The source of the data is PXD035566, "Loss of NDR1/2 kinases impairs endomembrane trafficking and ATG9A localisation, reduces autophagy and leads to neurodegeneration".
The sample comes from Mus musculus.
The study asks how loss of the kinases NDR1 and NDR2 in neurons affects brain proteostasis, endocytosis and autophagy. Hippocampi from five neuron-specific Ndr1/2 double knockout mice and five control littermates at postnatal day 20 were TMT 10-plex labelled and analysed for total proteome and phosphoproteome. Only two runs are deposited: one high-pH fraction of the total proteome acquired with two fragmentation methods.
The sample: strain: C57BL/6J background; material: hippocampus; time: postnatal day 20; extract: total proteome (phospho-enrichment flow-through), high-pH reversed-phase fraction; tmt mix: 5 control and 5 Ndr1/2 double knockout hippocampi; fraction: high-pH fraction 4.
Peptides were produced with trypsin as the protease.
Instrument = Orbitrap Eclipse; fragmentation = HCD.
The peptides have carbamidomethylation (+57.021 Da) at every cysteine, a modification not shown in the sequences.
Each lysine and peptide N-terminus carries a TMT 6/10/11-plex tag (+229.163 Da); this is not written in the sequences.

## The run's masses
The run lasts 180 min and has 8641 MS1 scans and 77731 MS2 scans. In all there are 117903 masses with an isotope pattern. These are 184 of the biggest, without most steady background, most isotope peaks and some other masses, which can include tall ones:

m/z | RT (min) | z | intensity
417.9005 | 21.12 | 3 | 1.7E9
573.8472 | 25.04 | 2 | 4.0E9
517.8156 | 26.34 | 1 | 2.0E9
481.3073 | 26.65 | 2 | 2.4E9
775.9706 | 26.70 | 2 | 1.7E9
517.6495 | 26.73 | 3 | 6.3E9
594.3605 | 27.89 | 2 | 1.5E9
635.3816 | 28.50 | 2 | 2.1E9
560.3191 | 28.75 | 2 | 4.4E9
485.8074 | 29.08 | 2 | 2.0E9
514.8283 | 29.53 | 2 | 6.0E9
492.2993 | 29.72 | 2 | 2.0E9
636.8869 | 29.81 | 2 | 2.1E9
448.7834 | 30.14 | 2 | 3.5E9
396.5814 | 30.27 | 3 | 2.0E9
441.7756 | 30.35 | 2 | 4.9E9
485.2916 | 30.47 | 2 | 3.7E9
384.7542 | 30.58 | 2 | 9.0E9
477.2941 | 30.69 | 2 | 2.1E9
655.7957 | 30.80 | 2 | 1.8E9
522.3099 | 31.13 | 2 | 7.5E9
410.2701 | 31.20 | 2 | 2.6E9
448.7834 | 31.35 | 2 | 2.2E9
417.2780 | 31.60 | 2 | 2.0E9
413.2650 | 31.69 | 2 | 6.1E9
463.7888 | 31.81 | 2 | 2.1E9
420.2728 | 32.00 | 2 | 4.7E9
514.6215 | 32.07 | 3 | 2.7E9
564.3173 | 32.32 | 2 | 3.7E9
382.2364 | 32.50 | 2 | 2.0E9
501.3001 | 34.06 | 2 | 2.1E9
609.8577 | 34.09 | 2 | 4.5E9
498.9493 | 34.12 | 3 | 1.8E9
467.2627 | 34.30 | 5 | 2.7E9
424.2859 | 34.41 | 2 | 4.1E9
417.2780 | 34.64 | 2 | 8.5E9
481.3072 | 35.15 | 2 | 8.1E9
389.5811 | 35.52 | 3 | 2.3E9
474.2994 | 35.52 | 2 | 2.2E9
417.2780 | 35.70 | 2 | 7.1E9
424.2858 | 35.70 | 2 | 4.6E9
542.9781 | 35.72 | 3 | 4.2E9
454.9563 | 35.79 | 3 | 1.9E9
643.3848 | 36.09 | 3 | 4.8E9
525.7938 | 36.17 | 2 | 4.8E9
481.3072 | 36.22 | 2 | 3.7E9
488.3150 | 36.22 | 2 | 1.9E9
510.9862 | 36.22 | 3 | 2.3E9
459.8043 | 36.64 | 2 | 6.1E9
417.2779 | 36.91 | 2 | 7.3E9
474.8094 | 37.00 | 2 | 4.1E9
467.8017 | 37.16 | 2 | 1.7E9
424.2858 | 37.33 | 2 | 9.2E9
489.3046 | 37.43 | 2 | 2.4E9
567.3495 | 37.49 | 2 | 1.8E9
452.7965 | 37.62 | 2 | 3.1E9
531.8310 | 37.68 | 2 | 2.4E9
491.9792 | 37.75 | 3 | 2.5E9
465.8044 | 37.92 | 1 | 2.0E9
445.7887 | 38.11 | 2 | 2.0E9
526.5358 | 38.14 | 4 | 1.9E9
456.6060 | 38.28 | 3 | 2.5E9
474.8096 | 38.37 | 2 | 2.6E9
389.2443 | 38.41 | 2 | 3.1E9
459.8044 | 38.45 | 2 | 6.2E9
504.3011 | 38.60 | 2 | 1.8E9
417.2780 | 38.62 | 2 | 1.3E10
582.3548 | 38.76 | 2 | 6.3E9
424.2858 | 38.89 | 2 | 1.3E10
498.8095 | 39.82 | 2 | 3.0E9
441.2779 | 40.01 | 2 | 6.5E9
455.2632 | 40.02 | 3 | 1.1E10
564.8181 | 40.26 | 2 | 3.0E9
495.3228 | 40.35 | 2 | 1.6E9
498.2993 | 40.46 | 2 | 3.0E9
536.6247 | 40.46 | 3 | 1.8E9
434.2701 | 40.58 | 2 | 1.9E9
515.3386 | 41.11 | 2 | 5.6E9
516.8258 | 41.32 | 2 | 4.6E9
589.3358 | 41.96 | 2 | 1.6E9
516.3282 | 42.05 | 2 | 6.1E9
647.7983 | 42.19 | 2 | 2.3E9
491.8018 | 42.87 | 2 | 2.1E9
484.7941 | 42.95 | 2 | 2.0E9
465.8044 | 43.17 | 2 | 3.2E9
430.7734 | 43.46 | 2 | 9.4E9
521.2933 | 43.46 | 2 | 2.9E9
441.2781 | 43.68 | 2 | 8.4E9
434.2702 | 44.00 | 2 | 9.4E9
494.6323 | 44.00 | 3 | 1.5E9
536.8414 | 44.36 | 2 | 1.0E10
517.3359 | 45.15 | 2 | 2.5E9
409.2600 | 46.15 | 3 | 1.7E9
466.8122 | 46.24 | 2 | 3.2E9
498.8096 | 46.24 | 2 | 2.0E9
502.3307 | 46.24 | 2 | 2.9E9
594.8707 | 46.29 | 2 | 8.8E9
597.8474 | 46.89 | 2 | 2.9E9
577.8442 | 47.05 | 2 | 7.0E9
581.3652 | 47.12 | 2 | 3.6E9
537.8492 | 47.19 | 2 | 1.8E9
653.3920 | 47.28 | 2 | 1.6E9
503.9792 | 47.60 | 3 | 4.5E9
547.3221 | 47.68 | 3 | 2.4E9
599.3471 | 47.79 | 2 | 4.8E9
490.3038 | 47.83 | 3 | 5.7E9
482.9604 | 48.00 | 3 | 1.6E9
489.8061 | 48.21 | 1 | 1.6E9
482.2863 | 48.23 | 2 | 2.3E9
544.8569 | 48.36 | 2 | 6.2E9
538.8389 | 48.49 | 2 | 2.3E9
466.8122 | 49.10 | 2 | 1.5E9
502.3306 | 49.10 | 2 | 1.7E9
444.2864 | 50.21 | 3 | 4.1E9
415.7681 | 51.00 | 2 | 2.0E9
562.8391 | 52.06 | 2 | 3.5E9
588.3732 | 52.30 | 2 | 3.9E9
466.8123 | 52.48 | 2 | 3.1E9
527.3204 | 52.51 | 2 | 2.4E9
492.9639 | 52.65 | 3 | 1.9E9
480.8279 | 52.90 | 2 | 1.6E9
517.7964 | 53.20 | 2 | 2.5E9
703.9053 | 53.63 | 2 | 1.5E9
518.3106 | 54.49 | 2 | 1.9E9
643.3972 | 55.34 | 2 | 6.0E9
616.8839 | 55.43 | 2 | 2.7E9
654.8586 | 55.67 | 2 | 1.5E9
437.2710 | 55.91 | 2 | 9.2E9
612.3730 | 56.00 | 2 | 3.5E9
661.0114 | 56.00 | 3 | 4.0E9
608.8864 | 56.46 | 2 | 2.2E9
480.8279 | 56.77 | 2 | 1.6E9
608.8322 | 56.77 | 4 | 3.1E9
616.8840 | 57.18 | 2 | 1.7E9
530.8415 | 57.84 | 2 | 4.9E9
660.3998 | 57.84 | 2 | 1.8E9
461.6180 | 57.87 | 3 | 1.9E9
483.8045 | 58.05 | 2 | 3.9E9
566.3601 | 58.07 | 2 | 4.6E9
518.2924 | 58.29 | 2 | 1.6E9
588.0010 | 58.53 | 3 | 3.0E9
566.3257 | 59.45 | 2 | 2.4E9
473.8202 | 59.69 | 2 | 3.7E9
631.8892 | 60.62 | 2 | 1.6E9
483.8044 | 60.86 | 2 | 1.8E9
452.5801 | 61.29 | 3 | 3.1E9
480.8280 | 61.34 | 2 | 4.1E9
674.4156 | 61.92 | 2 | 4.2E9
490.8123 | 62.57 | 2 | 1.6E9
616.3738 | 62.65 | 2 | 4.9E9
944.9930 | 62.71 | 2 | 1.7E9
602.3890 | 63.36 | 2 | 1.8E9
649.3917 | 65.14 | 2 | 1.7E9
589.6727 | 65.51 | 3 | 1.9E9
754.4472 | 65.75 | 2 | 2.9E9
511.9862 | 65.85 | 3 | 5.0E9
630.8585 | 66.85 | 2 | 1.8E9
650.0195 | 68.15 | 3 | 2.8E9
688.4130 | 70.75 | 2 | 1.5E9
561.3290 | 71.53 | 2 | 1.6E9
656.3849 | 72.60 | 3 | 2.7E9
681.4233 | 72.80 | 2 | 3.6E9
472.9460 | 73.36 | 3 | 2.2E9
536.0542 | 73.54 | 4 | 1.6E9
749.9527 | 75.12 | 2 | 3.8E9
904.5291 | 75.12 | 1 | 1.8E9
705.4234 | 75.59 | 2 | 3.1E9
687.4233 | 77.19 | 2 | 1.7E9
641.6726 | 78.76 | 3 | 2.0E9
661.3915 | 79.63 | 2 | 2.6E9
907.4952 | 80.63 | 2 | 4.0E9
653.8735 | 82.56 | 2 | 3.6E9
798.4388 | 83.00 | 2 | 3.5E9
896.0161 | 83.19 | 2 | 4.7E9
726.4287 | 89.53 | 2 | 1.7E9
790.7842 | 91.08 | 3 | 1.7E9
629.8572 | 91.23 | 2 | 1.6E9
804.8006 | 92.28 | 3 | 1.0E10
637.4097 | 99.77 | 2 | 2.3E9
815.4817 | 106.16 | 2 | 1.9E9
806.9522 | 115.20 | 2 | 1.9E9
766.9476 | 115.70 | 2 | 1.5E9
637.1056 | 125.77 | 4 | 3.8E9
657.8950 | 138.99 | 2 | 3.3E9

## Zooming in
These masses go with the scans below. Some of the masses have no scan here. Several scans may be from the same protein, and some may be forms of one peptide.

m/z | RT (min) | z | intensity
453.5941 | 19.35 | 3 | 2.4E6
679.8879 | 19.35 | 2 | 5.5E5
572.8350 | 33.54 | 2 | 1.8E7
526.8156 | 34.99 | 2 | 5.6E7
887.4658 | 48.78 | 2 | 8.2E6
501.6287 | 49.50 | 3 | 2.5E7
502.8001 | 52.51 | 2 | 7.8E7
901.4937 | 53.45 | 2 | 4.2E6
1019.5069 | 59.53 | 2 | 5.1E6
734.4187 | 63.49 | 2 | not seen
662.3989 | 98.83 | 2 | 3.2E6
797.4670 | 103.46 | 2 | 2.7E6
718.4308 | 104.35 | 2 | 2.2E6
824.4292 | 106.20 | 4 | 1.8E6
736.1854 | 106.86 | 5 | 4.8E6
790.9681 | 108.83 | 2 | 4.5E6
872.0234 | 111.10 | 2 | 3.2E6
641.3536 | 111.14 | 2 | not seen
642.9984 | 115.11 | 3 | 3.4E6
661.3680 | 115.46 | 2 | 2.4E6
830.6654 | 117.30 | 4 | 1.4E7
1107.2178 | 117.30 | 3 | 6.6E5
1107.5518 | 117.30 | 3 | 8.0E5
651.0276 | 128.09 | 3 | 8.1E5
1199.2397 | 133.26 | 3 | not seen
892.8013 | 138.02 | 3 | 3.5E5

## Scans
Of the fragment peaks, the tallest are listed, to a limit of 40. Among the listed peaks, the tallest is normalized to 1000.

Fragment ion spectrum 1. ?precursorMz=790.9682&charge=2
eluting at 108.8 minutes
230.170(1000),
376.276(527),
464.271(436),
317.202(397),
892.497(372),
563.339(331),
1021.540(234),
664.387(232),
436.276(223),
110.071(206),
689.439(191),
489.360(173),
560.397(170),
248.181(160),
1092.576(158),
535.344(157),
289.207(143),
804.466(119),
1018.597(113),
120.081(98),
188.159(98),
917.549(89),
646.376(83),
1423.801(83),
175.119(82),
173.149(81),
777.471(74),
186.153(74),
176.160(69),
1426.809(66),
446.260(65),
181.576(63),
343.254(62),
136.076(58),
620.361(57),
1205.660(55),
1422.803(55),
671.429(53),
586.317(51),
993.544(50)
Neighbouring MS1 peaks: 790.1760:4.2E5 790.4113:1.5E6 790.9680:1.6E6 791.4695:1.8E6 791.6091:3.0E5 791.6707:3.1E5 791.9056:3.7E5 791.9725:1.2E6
Interpreted peaks: 120.08 [Imm-F] | 230.17 [cleaved tag] | 289.21 [a1+] | 317.20 [b1+] | 376.28 [y1+] | 436.28 [a2+] | 446.26 [b2-H2O+] | 464.27 [b2+] | 489.36 [y2+] | 535.34 [a3+] | 560.40 [y3+] | 563.34 [b3+] | 646.38 [b4-H2O+] | 664.39 [b4+] | 671.43 [y4-H2O+] | 689.44 [y4+] | 777.47 [b5+] | 804.47 [y5+] | 892.50 [b6+] | 917.55 [y6+] | 993.54 [a7+] | 1018.60 [y7+] | 1021.54 [b7+] | 1092.58 [b8+] | 1205.66 [b9+]
Match: SFVTLDEAIK [confident, 99%]

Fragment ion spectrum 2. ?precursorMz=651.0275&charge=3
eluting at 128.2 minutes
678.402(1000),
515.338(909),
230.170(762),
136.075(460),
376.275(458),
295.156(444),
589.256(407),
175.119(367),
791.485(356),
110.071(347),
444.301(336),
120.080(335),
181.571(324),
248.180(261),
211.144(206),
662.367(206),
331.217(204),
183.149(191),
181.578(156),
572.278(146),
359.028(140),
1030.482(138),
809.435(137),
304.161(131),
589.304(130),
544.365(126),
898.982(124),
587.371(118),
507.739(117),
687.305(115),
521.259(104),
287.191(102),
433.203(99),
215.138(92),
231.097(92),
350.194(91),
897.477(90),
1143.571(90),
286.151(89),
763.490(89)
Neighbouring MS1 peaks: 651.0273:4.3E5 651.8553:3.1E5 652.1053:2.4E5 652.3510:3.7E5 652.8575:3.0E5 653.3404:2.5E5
Interpreted peaks: 136.08 [Imm-Y] | 175.12 [y1+] | 215.14 [int IT] | 230.17 [cleaved tag] | 231.10 [int TE] | 286.15 [y2-H2O+] | 295.16 [y4++] | 304.16 [y2+] | 331.22 [b1+] | 444.30 [b2+] | 515.34 [b3+] | 572.28 [y4-NH3+] | 589.30 [y4+] | 678.40 [b4+] | 687.31 [y5-NH3+] | 763.49 [a5+] | 791.49 [b5+] | 1030.48 [y8-NH3+] | 1143.57 [y9-NH3+]
Match: TLAYIITELDERER [confident, 99%]

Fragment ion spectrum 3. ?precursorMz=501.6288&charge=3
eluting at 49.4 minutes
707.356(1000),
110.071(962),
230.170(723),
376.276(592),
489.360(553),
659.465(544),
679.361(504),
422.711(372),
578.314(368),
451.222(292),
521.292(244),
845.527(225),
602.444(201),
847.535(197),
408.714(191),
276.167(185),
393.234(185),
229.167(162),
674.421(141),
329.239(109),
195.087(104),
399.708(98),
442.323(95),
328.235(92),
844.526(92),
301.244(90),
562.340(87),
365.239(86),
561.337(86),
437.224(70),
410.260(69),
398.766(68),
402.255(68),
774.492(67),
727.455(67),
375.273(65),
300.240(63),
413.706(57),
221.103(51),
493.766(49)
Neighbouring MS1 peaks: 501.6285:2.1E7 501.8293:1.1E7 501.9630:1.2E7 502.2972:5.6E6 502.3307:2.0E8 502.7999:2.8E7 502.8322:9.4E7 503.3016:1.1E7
Interpreted peaks: 110.07 [Imm-H] | 195.09 [int HG] | 230.17 [cleaved tag] | 365.24 [a1+] | 376.28 [y1+] | 393.23 [b1+] | 398.77 [y5++] | 413.71 [b5-H2O++] | 422.71 [b5++] | 451.22 [b6++] | 489.36 [y2+] | 521.29 [b2+] | 578.31 [b3+] | 602.44 [y3+] | 659.47 [y4+] | 679.36 [a4+] | 707.36 [b4+]
Match: YQGEHGLLK [confident, 99%]

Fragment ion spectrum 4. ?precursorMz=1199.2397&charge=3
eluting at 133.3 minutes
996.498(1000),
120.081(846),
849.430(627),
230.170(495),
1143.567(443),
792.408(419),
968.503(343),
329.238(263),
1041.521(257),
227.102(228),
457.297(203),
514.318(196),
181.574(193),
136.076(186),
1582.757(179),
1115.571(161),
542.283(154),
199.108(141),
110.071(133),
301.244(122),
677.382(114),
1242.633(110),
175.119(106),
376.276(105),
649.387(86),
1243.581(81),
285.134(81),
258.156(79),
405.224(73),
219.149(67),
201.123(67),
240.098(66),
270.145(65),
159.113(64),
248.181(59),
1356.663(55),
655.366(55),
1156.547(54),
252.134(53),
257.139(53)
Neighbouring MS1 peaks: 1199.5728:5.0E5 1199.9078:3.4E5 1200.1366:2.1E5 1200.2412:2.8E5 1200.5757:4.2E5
Interpreted peaks: 110.07 [Imm-H] | 120.08 [Imm-F] | 136.08 [Imm-Y] | 175.12 [y1+] | 199.11 [int PE-CO] | 201.12 [int VT] | 227.10 [int PE] | 230.17 [cleaved tag] | 257.14 [int HF-CO] | 258.16 [y2-CH4SO+] | 285.13 [int HF] | 301.24 [a1+] | 329.24 [b1+] | 405.22 [y3-CH4SO+] | 457.30 [b2+] | 514.32 [b3+] | 542.28 [y4-CH4SO+] | 649.39 [a4+] | 655.37 [y5-CH4SO+] | 677.38 [b4+] | 792.41 [b5+] | 849.43 [b6+] | 968.50 [a7+] | 996.50 [b7+] | 1041.52 [y9-CH4SO+] | 1115.57 [a8+] | 1143.57 [b8+] | 1156.55 [y10-CH4SO+] | 1242.63 [b9+] | 1243.58 [y11-CH4SO+] | 1356.66 [y12-CH4SO+] | 1582.76 [y14-CH4SO+]
Match: VQGYDGFFVTSVEQYPELSDSANNIHFM(ox)R [fairly confident, 90%]

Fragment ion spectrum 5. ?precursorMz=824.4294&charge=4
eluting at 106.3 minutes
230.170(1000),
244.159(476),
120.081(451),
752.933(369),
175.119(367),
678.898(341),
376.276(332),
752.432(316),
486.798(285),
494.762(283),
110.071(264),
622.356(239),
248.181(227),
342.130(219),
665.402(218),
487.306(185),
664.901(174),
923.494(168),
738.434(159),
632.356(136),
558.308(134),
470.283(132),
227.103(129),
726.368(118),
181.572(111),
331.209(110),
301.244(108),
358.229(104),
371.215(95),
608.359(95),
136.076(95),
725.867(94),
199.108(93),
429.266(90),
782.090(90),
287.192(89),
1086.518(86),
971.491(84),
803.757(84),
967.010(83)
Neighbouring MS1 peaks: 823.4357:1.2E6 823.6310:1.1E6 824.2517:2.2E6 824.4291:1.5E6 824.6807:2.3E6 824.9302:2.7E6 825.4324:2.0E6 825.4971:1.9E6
Interpreted peaks: 120.08 [Imm-F] | 175.12 [y1+] | 199.11 [int PE-CO] | 227.10 [int PE] | 230.17 [cleaved tag] | 244.16 [y4++] | 287.19 [b1+] | 342.13 [int PED] | 358.23 [b2+] | 371.22 [y3-NH3+] | 429.27 [b3+] | 470.28 [y4-NH3+] | 486.80 [b6++] | 487.31 [y4+] | 494.76 [y9++] | 558.31 [b4+] | 622.36 [b9++] | 678.90 [b10++] | 725.87 [y13++] | 726.37 [y13++ 13C] | 752.43 [b11++] | 752.93 [b11++ 13C] | 971.49 [y9-NH3+] | 1086.52 [y10-NH3+]
Match: GAAEGKPSSLFPEDSFIDSGEIDVGRR [fairly confident, 90%]

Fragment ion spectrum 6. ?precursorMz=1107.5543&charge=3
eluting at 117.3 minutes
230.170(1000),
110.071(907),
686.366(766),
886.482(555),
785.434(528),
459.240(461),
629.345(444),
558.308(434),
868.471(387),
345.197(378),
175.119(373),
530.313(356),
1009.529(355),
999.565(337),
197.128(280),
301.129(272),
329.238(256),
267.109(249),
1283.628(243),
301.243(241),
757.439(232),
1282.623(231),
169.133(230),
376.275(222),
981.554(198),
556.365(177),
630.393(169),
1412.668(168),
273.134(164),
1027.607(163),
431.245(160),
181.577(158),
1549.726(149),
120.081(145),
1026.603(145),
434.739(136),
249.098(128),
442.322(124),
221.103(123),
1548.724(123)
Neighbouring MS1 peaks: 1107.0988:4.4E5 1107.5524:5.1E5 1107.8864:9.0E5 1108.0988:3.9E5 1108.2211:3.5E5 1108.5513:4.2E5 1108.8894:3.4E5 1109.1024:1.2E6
Interpreted peaks: 110.07 [Imm-H] | 120.08 [Imm-F] | 169.13 [int PV-CO] | 175.12 [y1+] | 197.13 [int PV] | 230.17 [cleaved tag] | 249.10 [int EH-H2O] | 267.11 [int EH] | 273.13 [int HY-CO] | 301.13 [int HY] | 345.20 [b1+] | 431.25 [a2+] | 459.24 [b2+] | 530.31 [a3+] | 558.31 [b3+] | 629.35 [b4+] | 630.39 [y6+] | 686.37 [b5+] | 757.44 [a6+] | 785.43 [b6+] | 868.47 [b7-H2O+] | 886.48 [b7+] | 981.55 [b8-H2O+] | 999.57 [b8+] | 1009.53 [y9+] | 1282.62 [y12+] | 1283.63 [y12+ 13C] | 1548.72 [y14+] | 1549.73 [y14+ 13C]
Match: DNVAGVTLPVFEHYHEGTDSYELTGLAR selected as M+1 [fairly confident, 90%]

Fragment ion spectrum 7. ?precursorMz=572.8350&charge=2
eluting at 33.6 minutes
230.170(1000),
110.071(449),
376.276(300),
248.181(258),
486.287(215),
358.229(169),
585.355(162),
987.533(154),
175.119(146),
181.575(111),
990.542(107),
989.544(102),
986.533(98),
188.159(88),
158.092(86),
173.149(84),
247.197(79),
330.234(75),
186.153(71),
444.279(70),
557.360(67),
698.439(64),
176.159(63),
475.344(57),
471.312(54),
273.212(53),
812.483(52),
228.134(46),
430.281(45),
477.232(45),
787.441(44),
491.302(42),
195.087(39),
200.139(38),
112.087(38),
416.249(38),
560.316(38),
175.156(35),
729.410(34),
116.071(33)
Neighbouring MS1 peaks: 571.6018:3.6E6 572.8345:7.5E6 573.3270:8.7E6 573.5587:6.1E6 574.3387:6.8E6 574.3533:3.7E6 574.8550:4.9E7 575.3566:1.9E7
Interpreted peaks: 112.09 [Imm-R-NH3] | 158.09 [y1-NH3+] | 175.12 [y1+] | 230.17 [cleaved tag] | 330.23 [a1+] | 358.23 [b1+] | 486.29 [b2+] | 557.36 [a3+] | 560.32 [y5+] | 585.36 [b3+] | 698.44 [b4+] | 787.44 [y7+] | 812.48 [b5+]
Match: QQVLNTGR [confident, 99%]

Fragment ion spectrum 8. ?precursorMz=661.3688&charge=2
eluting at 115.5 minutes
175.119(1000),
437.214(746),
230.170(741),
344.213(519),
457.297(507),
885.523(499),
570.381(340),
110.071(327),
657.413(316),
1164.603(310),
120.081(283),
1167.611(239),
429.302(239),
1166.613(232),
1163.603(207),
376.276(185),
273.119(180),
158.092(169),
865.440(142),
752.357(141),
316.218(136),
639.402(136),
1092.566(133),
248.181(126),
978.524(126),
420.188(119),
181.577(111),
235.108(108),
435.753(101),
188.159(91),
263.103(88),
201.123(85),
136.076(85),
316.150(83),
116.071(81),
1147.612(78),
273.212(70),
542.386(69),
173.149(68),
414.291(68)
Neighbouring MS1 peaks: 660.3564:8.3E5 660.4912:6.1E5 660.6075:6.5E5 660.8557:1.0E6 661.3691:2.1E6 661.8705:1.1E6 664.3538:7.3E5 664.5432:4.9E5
Interpreted peaks: 120.08 [Imm-F] | 158.09 [y1-NH3+] | 175.12 [y1+] | 201.12 [int LS] | 230.17 [cleaved tag] | 235.11 [int DF-CO] | 263.10 [int DF] | 273.12 [y2-NH3+] | 316.15 [int SLD] | 316.22 [a1+] | 344.21 [b1+] | 420.19 [y3-NH3+] | 429.30 [a2+] | 437.21 [y3+] | 457.30 [b2+] | 542.39 [a3+] | 570.38 [b3+] | 639.40 [b4-H2O+] | 657.41 [b4+] | 752.36 [y6+] | 865.44 [y7+] | 885.52 [b6+] | 978.52 [y8+] | 1147.61 [b8+]
Match: NLLSLDFDR [confident, 99%]

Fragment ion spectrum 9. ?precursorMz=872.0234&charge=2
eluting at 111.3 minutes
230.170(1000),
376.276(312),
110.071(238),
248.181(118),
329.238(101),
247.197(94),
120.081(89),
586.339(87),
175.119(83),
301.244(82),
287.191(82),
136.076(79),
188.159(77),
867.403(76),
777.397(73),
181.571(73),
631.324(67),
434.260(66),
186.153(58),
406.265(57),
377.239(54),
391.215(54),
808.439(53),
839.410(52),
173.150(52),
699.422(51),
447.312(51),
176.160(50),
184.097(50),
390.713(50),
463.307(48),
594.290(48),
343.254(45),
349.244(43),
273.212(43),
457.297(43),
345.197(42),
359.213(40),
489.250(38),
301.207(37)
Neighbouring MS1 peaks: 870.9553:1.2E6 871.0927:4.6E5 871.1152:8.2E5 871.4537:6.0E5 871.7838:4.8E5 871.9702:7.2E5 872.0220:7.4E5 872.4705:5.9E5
Interpreted peaks: 230.17 [cleaved tag] | 301.24 [a1+] | 329.24 [b1+] | 376.28 [y1+] | 447.31 [y2+] | 457.30 [b2+] | 586.34 [b3+] | 699.42 [b4+]
Match: VQELIQENLAK [confident, 99%]

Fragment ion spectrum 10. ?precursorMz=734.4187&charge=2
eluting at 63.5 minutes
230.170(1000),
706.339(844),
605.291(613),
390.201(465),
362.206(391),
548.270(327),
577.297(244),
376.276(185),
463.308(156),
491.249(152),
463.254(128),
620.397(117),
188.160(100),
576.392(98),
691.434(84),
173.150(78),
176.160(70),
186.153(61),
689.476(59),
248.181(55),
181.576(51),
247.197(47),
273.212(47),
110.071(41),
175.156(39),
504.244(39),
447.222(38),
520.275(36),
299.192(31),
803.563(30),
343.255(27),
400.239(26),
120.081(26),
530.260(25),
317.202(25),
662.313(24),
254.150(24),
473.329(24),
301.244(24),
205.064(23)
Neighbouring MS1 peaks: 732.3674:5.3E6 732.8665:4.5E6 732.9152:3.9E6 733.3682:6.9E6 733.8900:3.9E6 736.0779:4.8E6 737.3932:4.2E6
Interpreted peaks: -
Match: no confident match

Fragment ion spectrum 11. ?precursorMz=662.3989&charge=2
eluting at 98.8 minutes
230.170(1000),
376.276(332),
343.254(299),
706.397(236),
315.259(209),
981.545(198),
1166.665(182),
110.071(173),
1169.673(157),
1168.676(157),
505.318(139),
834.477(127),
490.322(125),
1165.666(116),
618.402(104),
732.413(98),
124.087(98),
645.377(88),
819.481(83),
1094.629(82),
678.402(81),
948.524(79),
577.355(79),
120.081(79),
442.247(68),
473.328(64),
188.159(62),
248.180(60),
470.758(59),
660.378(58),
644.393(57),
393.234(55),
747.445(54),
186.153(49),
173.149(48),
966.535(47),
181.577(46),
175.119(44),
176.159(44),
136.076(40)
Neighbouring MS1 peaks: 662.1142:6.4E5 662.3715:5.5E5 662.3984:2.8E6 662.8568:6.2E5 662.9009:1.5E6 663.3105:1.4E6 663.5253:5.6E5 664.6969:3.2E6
Interpreted peaks: 120.08 [Imm-F] | 230.17 [cleaved tag] | 315.26 [a1+] | 343.25 [b1+] | 376.28 [y1+] | 490.32 [b2+] | 505.32 [y2+] | 577.36 [b3+] | 618.40 [y3+] | 678.40 [a4+] | 706.40 [b4+] | 747.45 [y4+] | 819.48 [b5+] | 834.48 [y5+] | 948.52 [b6+] | 981.55 [y6+]
Match: LFSEIEK [confident, 99%]

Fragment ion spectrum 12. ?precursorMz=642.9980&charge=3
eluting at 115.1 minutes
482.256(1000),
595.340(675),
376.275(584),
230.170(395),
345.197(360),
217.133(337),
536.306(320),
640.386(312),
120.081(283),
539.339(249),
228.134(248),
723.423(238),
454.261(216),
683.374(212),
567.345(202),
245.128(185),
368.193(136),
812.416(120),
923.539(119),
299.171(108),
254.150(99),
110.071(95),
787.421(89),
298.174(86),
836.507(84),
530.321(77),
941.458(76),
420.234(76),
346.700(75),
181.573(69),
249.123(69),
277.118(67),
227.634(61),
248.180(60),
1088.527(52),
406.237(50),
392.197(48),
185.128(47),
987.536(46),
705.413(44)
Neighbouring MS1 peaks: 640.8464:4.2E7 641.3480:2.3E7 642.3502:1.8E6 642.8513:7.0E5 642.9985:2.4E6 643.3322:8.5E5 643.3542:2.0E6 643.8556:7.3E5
Interpreted peaks: 110.07 [Imm-H] | 120.08 [Imm-F] | 217.13 [int PF-CO] | 230.17 [cleaved tag] | 245.13 [int PF] | 249.12 [int FE-CO] | 277.12 [int FE] | 298.17 [b3++] | 345.20 [b1+] | 346.70 [b4++] | 376.28 [y1+] | 392.20 [int PFF] | 420.23 [b5++] | 454.26 [a2+] | 482.26 [b2+] | 536.31 [y2+] | 567.35 [a3+] | 595.34 [b3+] | 683.37 [y3+] | 812.42 [y4+] | 941.46 [y5+] | 1088.53 [y6+]
Match: DHIPFFEEFCK [confident, 99%]

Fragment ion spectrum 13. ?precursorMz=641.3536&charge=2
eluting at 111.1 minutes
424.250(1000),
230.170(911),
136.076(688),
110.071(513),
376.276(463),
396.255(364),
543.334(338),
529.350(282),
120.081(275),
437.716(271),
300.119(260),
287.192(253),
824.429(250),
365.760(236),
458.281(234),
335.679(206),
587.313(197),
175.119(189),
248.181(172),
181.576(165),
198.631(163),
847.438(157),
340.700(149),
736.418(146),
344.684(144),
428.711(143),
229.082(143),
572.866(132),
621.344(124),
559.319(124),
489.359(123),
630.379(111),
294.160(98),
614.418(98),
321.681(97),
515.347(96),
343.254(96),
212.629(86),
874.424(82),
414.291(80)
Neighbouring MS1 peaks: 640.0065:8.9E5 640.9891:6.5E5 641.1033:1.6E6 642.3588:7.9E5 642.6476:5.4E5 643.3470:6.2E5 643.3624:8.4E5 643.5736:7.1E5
Interpreted peaks: 120.08 [Imm-F] | 136.08 [Imm-Y] | 175.12 [y1+] | 230.17 [cleaved tag] | 343.25 [b1+] | 458.28 [b2+] | 621.34 [b3+] | 824.43 [y6+] | 847.44 [b5+]
Match: LDYPEIFR [confident, 99%]

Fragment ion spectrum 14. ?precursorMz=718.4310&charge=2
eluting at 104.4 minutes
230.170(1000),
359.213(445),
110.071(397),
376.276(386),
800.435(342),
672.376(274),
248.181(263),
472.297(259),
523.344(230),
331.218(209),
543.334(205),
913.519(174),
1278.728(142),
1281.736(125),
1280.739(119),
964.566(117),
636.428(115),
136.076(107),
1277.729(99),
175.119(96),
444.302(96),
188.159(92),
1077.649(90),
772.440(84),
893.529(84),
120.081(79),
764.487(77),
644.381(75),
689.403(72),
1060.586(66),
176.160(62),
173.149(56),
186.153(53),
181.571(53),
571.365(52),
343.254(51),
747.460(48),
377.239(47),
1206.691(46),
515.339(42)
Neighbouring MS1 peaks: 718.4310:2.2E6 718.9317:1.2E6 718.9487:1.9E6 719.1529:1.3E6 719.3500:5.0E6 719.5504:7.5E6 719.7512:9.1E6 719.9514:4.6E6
Interpreted peaks: 120.08 [Imm-F] | 230.17 [cleaved tag] | 331.22 [a1+] | 359.21 [b1+] | 376.28 [y1+] | 444.30 [a2+] | 472.30 [b2+] | 515.34 [a3+] | 523.34 [y2+] | 543.33 [b3+] | 636.43 [y3+] | 644.38 [a4+] | 672.38 [b4+] | 747.46 [y4-NH3+] | 764.49 [y4+] | 772.44 [a5+] | 800.44 [b5+] | 893.53 [y5+] | 913.52 [b6+] | 964.57 [y6+] | 1060.59 [b7+] | 1077.65 [y7+]
Match: ELAEQLFK [confident, 99%]

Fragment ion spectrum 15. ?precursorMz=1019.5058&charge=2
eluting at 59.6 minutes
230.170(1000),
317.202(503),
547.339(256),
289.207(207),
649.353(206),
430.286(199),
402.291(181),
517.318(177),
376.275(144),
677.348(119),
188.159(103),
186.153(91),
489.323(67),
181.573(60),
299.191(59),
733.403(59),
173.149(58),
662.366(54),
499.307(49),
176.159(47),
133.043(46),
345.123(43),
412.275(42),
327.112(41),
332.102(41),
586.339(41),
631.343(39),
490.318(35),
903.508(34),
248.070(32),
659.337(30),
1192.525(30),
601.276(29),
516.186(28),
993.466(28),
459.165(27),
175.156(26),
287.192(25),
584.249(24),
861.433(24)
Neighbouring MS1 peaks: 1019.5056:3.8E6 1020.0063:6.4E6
Interpreted peaks: 133.04 [Imm-C(cam)] | 230.17 [cleaved tag] | 248.07 [int SC] | 289.21 [a1+] | 317.20 [b1+] | 327.11 [int SCP-H2O] | 332.10 [int CNG] | 345.12 [int SCP] | 376.28 [y1+] | 402.29 [a2+] | 412.28 [b2-H2O+] | 430.29 [b2+] | 459.17 [int PSCN] | 489.32 [a3+] | 490.32 [y2+] | 499.31 [b3-H2O+] | 516.19 [int PSCNG] | 517.32 [b3+] | 547.34 [y3+] | 649.35 [a4+] | 659.34 [b4-H2O+] | 662.37 [y4+] | 677.35 [b4+] | 733.40 [y5+] | 861.43 [b6+] | 903.51 [y7+] | 1192.53 [b9+]
Match: SISCPSCNGLADGNK [confident, 99%]

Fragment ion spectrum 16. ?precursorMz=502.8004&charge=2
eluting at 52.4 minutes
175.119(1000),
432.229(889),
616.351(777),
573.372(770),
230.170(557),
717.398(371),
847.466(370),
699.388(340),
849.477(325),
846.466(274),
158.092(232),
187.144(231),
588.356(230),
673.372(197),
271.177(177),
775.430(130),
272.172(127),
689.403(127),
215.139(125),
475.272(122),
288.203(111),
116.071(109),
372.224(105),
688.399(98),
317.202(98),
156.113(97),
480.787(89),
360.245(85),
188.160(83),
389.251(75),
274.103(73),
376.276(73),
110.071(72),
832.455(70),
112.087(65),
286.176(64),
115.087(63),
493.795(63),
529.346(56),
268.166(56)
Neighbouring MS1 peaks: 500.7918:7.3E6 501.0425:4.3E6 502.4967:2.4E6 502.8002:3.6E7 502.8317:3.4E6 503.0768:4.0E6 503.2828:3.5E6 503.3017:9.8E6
Interpreted peaks: 112.09 [Imm-R-NH3] | 158.09 [y1-NH3+] | 175.12 [y1+] | 187.14 [int LT-CO] | 215.14 [int LT] | 230.17 [cleaved tag] | 268.17 [int ALT-H2O] | 271.18 [y2-NH3+] | 286.18 [int ALT] | 288.20 [y2+] | 317.20 [b1+] | 372.22 [y3-NH3+] | 389.25 [y3+] | 432.23 [b2+] | 475.27 [a3+] | 493.80 [prec-H2O++] | 573.37 [y5+] | 588.36 [a4+] | 616.35 [b4+] | 688.40 [y6+] | 689.40 [a5+] | 699.39 [b5-H2O+] | 717.40 [b5+]
Match: SDALTLR [fairly confident, 95%]

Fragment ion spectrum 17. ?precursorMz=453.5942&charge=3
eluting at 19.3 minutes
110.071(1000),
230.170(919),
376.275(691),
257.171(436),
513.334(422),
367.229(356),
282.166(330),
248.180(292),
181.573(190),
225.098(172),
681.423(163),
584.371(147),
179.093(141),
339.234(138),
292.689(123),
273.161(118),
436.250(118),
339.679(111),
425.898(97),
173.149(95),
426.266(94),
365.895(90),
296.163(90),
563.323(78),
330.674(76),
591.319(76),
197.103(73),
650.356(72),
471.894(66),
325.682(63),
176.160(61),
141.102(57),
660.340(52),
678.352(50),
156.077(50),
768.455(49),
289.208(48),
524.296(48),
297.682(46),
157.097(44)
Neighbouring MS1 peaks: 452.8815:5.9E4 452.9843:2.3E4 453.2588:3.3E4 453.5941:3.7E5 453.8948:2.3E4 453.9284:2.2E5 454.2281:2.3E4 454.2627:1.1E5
Interpreted peaks: 110.07 [Imm-H] | 197.10 [int SH-CO] | 225.10 [int SH] | 230.17 [cleaved tag] | 257.17 [y2++] | 292.69 [y3++] | 296.16 [b3++] | 330.67 [b4-H2O++] | 339.23 [a1+] | 339.68 [b4++] | 367.23 [b1+] | 376.28 [y1+] | 426.27 [a2+] | 436.25 [b2-H2O+] | 513.33 [y2+] | 563.32 [a3+] | 584.37 [y3+] | 591.32 [b3+] | 650.36 [a4+] | 660.34 [b4-H2O+] | 678.35 [b4+] | 681.42 [y4+] | 768.46 [y5+]
Match: HSHSPAHK [confident, 99%]

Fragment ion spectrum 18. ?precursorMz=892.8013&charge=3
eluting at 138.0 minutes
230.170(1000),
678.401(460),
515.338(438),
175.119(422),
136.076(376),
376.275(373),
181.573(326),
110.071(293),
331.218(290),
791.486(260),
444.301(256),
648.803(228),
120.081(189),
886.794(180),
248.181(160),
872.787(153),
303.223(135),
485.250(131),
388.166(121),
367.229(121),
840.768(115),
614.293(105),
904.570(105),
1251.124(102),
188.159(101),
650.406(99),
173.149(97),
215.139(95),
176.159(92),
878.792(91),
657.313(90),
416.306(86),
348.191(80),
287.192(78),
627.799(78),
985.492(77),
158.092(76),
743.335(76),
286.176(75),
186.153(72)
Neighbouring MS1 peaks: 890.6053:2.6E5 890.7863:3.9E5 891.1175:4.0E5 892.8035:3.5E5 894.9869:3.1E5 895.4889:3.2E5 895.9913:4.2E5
Interpreted peaks: 120.08 [Imm-F] | 136.08 [Imm-Y] | 158.09 [y1-NH3+] | 175.12 [y1+] | 215.14 [int IT] | 230.17 [cleaved tag] | 303.22 [a1+] | 331.22 [b1+] | 348.19 [int LAY] | 416.31 [a2+] | 444.30 [b2+] | 485.25 [y3+] | 515.34 [b3+] | 614.29 [y4+] | 648.80 [y9-NH3++] | 650.41 [a4+] | 657.31 [y9++] | 678.40 [b4+] | 743.34 [y5+] | 791.49 [b5+] | 886.79 [prec-NH3+++] | 904.57 [b6+]
Match: TLAYIITELDEREREEFYR selected as M+1 [confident, 99%]

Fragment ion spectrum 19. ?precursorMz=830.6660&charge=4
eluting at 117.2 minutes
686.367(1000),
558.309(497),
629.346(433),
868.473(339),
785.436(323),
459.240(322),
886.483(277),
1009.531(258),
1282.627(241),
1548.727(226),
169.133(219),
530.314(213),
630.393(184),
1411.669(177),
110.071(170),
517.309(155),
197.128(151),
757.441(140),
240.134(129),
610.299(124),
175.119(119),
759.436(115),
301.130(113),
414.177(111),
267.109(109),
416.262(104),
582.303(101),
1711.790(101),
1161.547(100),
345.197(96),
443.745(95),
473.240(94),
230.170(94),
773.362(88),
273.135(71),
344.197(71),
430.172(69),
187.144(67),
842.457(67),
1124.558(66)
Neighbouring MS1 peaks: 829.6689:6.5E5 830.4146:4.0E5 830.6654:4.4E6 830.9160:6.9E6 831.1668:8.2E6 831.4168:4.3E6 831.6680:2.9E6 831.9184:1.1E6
Interpreted peaks: 110.07 [Imm-H] | 169.13 [int PV-CO] | 175.12 [y1+] | 197.13 [int PV] | 230.17 [cleaved tag] | 267.11 [int EH] | 273.14 [int HY-CO] | 301.13 [int HY] | 344.20 [int PVF] | 345.20 [b1+] | 414.18 [int FEH] | 416.26 [y4+] | 430.17 [int EHY] | 459.24 [b2+] | 473.24 [int PVFE] | 517.31 [y5+] | 530.31 [a3+] | 558.31 [b3+] | 610.30 [int PVFEH] | 629.35 [b4+] | 630.39 [y6+] | 686.37 [b5+] | 757.44 [a6+] | 759.44 [y7+] | 773.36 [int PVFEHY] | 785.44 [b6+] | 868.47 [b7-H2O+] | 886.48 [b7+] | 1009.53 [y9+] | 1124.56 [y10+] | 1282.63 [y12+] | 1411.67 [y13+] | 1548.73 [y14+] | 1711.79 [y15+]
Match: DNVAGVTLPVFEHYHEGTDSYELTGLAR [confident, 99%]

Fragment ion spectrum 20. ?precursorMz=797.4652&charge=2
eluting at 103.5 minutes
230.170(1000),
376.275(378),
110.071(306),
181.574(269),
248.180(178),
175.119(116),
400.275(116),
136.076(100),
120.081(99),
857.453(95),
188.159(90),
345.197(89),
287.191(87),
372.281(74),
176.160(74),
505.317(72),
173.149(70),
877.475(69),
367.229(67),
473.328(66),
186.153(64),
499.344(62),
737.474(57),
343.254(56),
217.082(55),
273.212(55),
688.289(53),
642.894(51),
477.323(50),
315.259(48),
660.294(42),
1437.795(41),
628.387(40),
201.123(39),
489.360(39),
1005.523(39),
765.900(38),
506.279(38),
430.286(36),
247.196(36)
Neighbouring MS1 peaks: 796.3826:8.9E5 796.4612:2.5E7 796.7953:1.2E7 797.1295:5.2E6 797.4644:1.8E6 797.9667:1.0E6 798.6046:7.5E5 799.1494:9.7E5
Interpreted peaks: 120.08 [Imm-F] | 230.17 [cleaved tag] | 287.19 [b1+] | 372.28 [a2+] | 376.28 [y1+] | 400.28 [b2+] | 477.32 [y2+] | 499.34 [b3+] | 628.39 [b4+] | 737.47 [y4+] | 857.45 [b6+]
Match: GLVENDFLTK [confident, 99%]

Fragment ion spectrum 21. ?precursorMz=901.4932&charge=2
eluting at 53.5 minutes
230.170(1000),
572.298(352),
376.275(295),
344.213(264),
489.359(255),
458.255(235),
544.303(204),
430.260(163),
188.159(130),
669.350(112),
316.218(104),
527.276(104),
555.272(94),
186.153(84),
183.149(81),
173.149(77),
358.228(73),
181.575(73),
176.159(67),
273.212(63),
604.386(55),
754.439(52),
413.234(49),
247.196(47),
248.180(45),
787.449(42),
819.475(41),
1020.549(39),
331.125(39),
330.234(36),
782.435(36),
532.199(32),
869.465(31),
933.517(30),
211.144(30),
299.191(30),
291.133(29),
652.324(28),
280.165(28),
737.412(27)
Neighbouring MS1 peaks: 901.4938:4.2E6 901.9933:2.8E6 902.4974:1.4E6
Interpreted peaks: 183.15 [int PI-CO] | 211.14 [int PI] | 230.17 [cleaved tag] | 316.22 [a1+] | 331.13 [int SQD] | 344.21 [b1+] | 376.28 [y1+] | 430.26 [a2+] | 458.26 [b2+] | 489.36 [y2+] | 544.30 [a3+] | 555.27 [b3-NH3+] | 572.30 [b3+] | 604.39 [y3+] | 652.32 [b4-NH3+] | 669.35 [b4+] | 754.44 [a5+] | 782.44 [b5+] | 819.48 [y5+] | 869.47 [b6+] | 933.52 [y6+] | 1020.55 [y7+]
Match: NNNPISNSQDIK [confident, 99%]

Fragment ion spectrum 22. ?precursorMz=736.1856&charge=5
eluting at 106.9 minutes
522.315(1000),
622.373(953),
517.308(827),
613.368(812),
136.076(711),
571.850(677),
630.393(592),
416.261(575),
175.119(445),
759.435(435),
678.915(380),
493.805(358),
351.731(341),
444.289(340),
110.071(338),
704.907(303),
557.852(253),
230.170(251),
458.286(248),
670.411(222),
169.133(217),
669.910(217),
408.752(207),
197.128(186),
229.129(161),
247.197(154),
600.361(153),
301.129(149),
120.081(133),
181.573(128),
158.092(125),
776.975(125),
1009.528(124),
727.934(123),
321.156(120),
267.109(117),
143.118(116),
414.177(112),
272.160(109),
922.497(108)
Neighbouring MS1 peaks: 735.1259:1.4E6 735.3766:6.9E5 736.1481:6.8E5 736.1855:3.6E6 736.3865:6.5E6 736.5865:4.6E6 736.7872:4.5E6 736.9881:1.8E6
Compared with scan 19, the neutral mass is about 357.26 Da heavier. Recurring here: scan 19's y1+, y4+, y5+, y6+, y7+ and y9+.
Interpreted peaks: 110.07 [Imm-H] | 120.08 [Imm-F] | 136.08 [Imm-Y] | 158.09 [y1-NH3+] | 169.13 [int PV-CO] | 175.12 [y1+] | 197.13 [int PV] | 229.13 [y2-NH3+] | 230.17 [cleaved tag] | 267.11 [int EH] | 272.16 [int LTG] | 301.13 [int HY] | 351.73 [b2++] | 408.75 [b3++] | 414.18 [int FEH] | 416.26 [y4+] | 458.29 [b4++] | 493.81 [b5++] | 517.31 [y5+] | 522.32 [b6++] | 571.85 [b7++] | 613.37 [y6-NH3+] | 622.37 [b8++] | 630.39 [y6+] | 669.91 [b9-H2O++] | 670.41 [b9-H2O++ 13C] | 678.92 [b9++] | 759.44 [y7+] | 776.98 [b11++] | 922.50 [y8+] | 1009.53 [y9+]
Match: KDNVAGVTLPVFEHYHEGTDSYELTGLAR [confident, 99%]

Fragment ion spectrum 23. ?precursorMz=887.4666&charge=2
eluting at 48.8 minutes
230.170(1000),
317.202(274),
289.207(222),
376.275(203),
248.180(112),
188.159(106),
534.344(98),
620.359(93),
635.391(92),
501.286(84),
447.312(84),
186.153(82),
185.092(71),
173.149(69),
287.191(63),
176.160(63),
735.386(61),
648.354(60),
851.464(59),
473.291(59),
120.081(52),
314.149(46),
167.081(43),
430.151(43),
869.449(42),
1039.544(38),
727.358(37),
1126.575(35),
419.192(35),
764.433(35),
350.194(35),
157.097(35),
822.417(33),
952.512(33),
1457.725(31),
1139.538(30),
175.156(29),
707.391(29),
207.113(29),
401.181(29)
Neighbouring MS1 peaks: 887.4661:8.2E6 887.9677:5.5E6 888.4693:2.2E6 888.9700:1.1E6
Interpreted peaks: 120.08 [Imm-F] | 157.10 [int PS-CO] | 167.08 [int PS-H2O] | 185.09 [int PS] | 230.17 [cleaved tag] | 289.21 [a1+] | 317.20 [b1+] | 376.28 [y1+] | 419.19 [int PSFS] | 447.31 [y2+] | 473.29 [a3+] | 501.29 [b3+] | 534.34 [y3+] | 620.36 [a4+] | 635.39 [y4+] | 648.35 [b4+] | 707.39 [a5+] | 735.39 [b5+] | 764.43 [y5+] | 822.42 [b6+] | 851.46 [y6+] | 952.51 [y7+] | 1039.54 [y8+] | 1126.58 [y9+] | 1139.54 [b9+] | 1457.73 [y12+]
Match: SPSFSSTSETSAK [confident, 99%]

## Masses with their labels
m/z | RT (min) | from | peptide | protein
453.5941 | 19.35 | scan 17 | HSHSPAHK | Tenm4
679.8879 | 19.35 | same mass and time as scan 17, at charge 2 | HSHSPAHK | Tenm4
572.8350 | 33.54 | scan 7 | QQVLNTGR | Tenm4
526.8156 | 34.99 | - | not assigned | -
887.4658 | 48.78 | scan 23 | SPSFSSTSETSAK | Trappc12
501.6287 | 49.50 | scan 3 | YQGEHGLLK | Trnt1
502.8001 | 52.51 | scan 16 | SDALTLR | Atp6v1d
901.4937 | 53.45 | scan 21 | NNNPISNSQDIK | Tenm4
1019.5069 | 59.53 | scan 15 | SISCPSCNGLADGNK | Tenm4
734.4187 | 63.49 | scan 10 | not assigned | -
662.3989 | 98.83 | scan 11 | LFSEIEK | Sbf2
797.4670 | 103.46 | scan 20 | GLVENDFLTK | Sbf2
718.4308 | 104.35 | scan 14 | ELAEQLFK | Sbf2
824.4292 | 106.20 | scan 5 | GAAEGKPSSLFPEDSFIDSGEIDVGRR | Tenm4
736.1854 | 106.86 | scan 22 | KDNVAGVTLPVFEHYHEGTDSYELTGLAR | Atp6v1d
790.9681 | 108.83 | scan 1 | SFVTLDEAIK | Atp6v1d
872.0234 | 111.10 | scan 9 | VQELIQENLAK | Sbf2
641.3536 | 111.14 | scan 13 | LDYPEIFR | Sbf2
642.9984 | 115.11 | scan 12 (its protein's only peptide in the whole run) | DHIPFFEEFCK | Serinc5 (rests on one peptide)
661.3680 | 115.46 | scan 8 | NLLSLDFDR | Tenm4
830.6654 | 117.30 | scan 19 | DNVAGVTLPVFEHYHEGTDSYELTGLAR | Atp6v1d
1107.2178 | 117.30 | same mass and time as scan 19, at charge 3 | DNVAGVTLPVFEHYHEGTDSYELTGLAR | Atp6v1d
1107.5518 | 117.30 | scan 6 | DNVAGVTLPVFEHYHEGTDSYELTGLAR selected as M+1 | Atp6v1d
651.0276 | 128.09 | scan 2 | TLAYIITELDERER | Atp6v1d
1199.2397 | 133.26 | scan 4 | VQGYDGFFVTSVEQYPELSDSANNIHFM(ox)R | Tenm4
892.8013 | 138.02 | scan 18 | TLAYIITELDEREREEFYR selected as M+1 | Atp6v1d

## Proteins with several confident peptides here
- Scans 1, 2, 6, 16, 18, 19 and 22: 6 peptides of V-type proton ATPase subunit D (Atp6v1d, P57746). These scans cover residues 37-43, 98-126, 154-163 and 183-201 of its 247 residues.
- Scans 4, 5, 7, 8, 15, 17 and 21: 7 peptides of Teneurin-4 (Tenm4, Q3UHK6). These scans cover residues 417-443, 1216-1230, 1275-1282, 1839-1847, 2456-2467 and 2728-2764 of its 2771 residues.
- Scans 9, 11, 13, 14 and 20: 5 peptides of Myotubularin-related protein 13 (Sbf2, E9PXF8). These scans cover residues 127-134, 397-406, 457-464, 501-511 and 1665-1671 of its 1872 residues.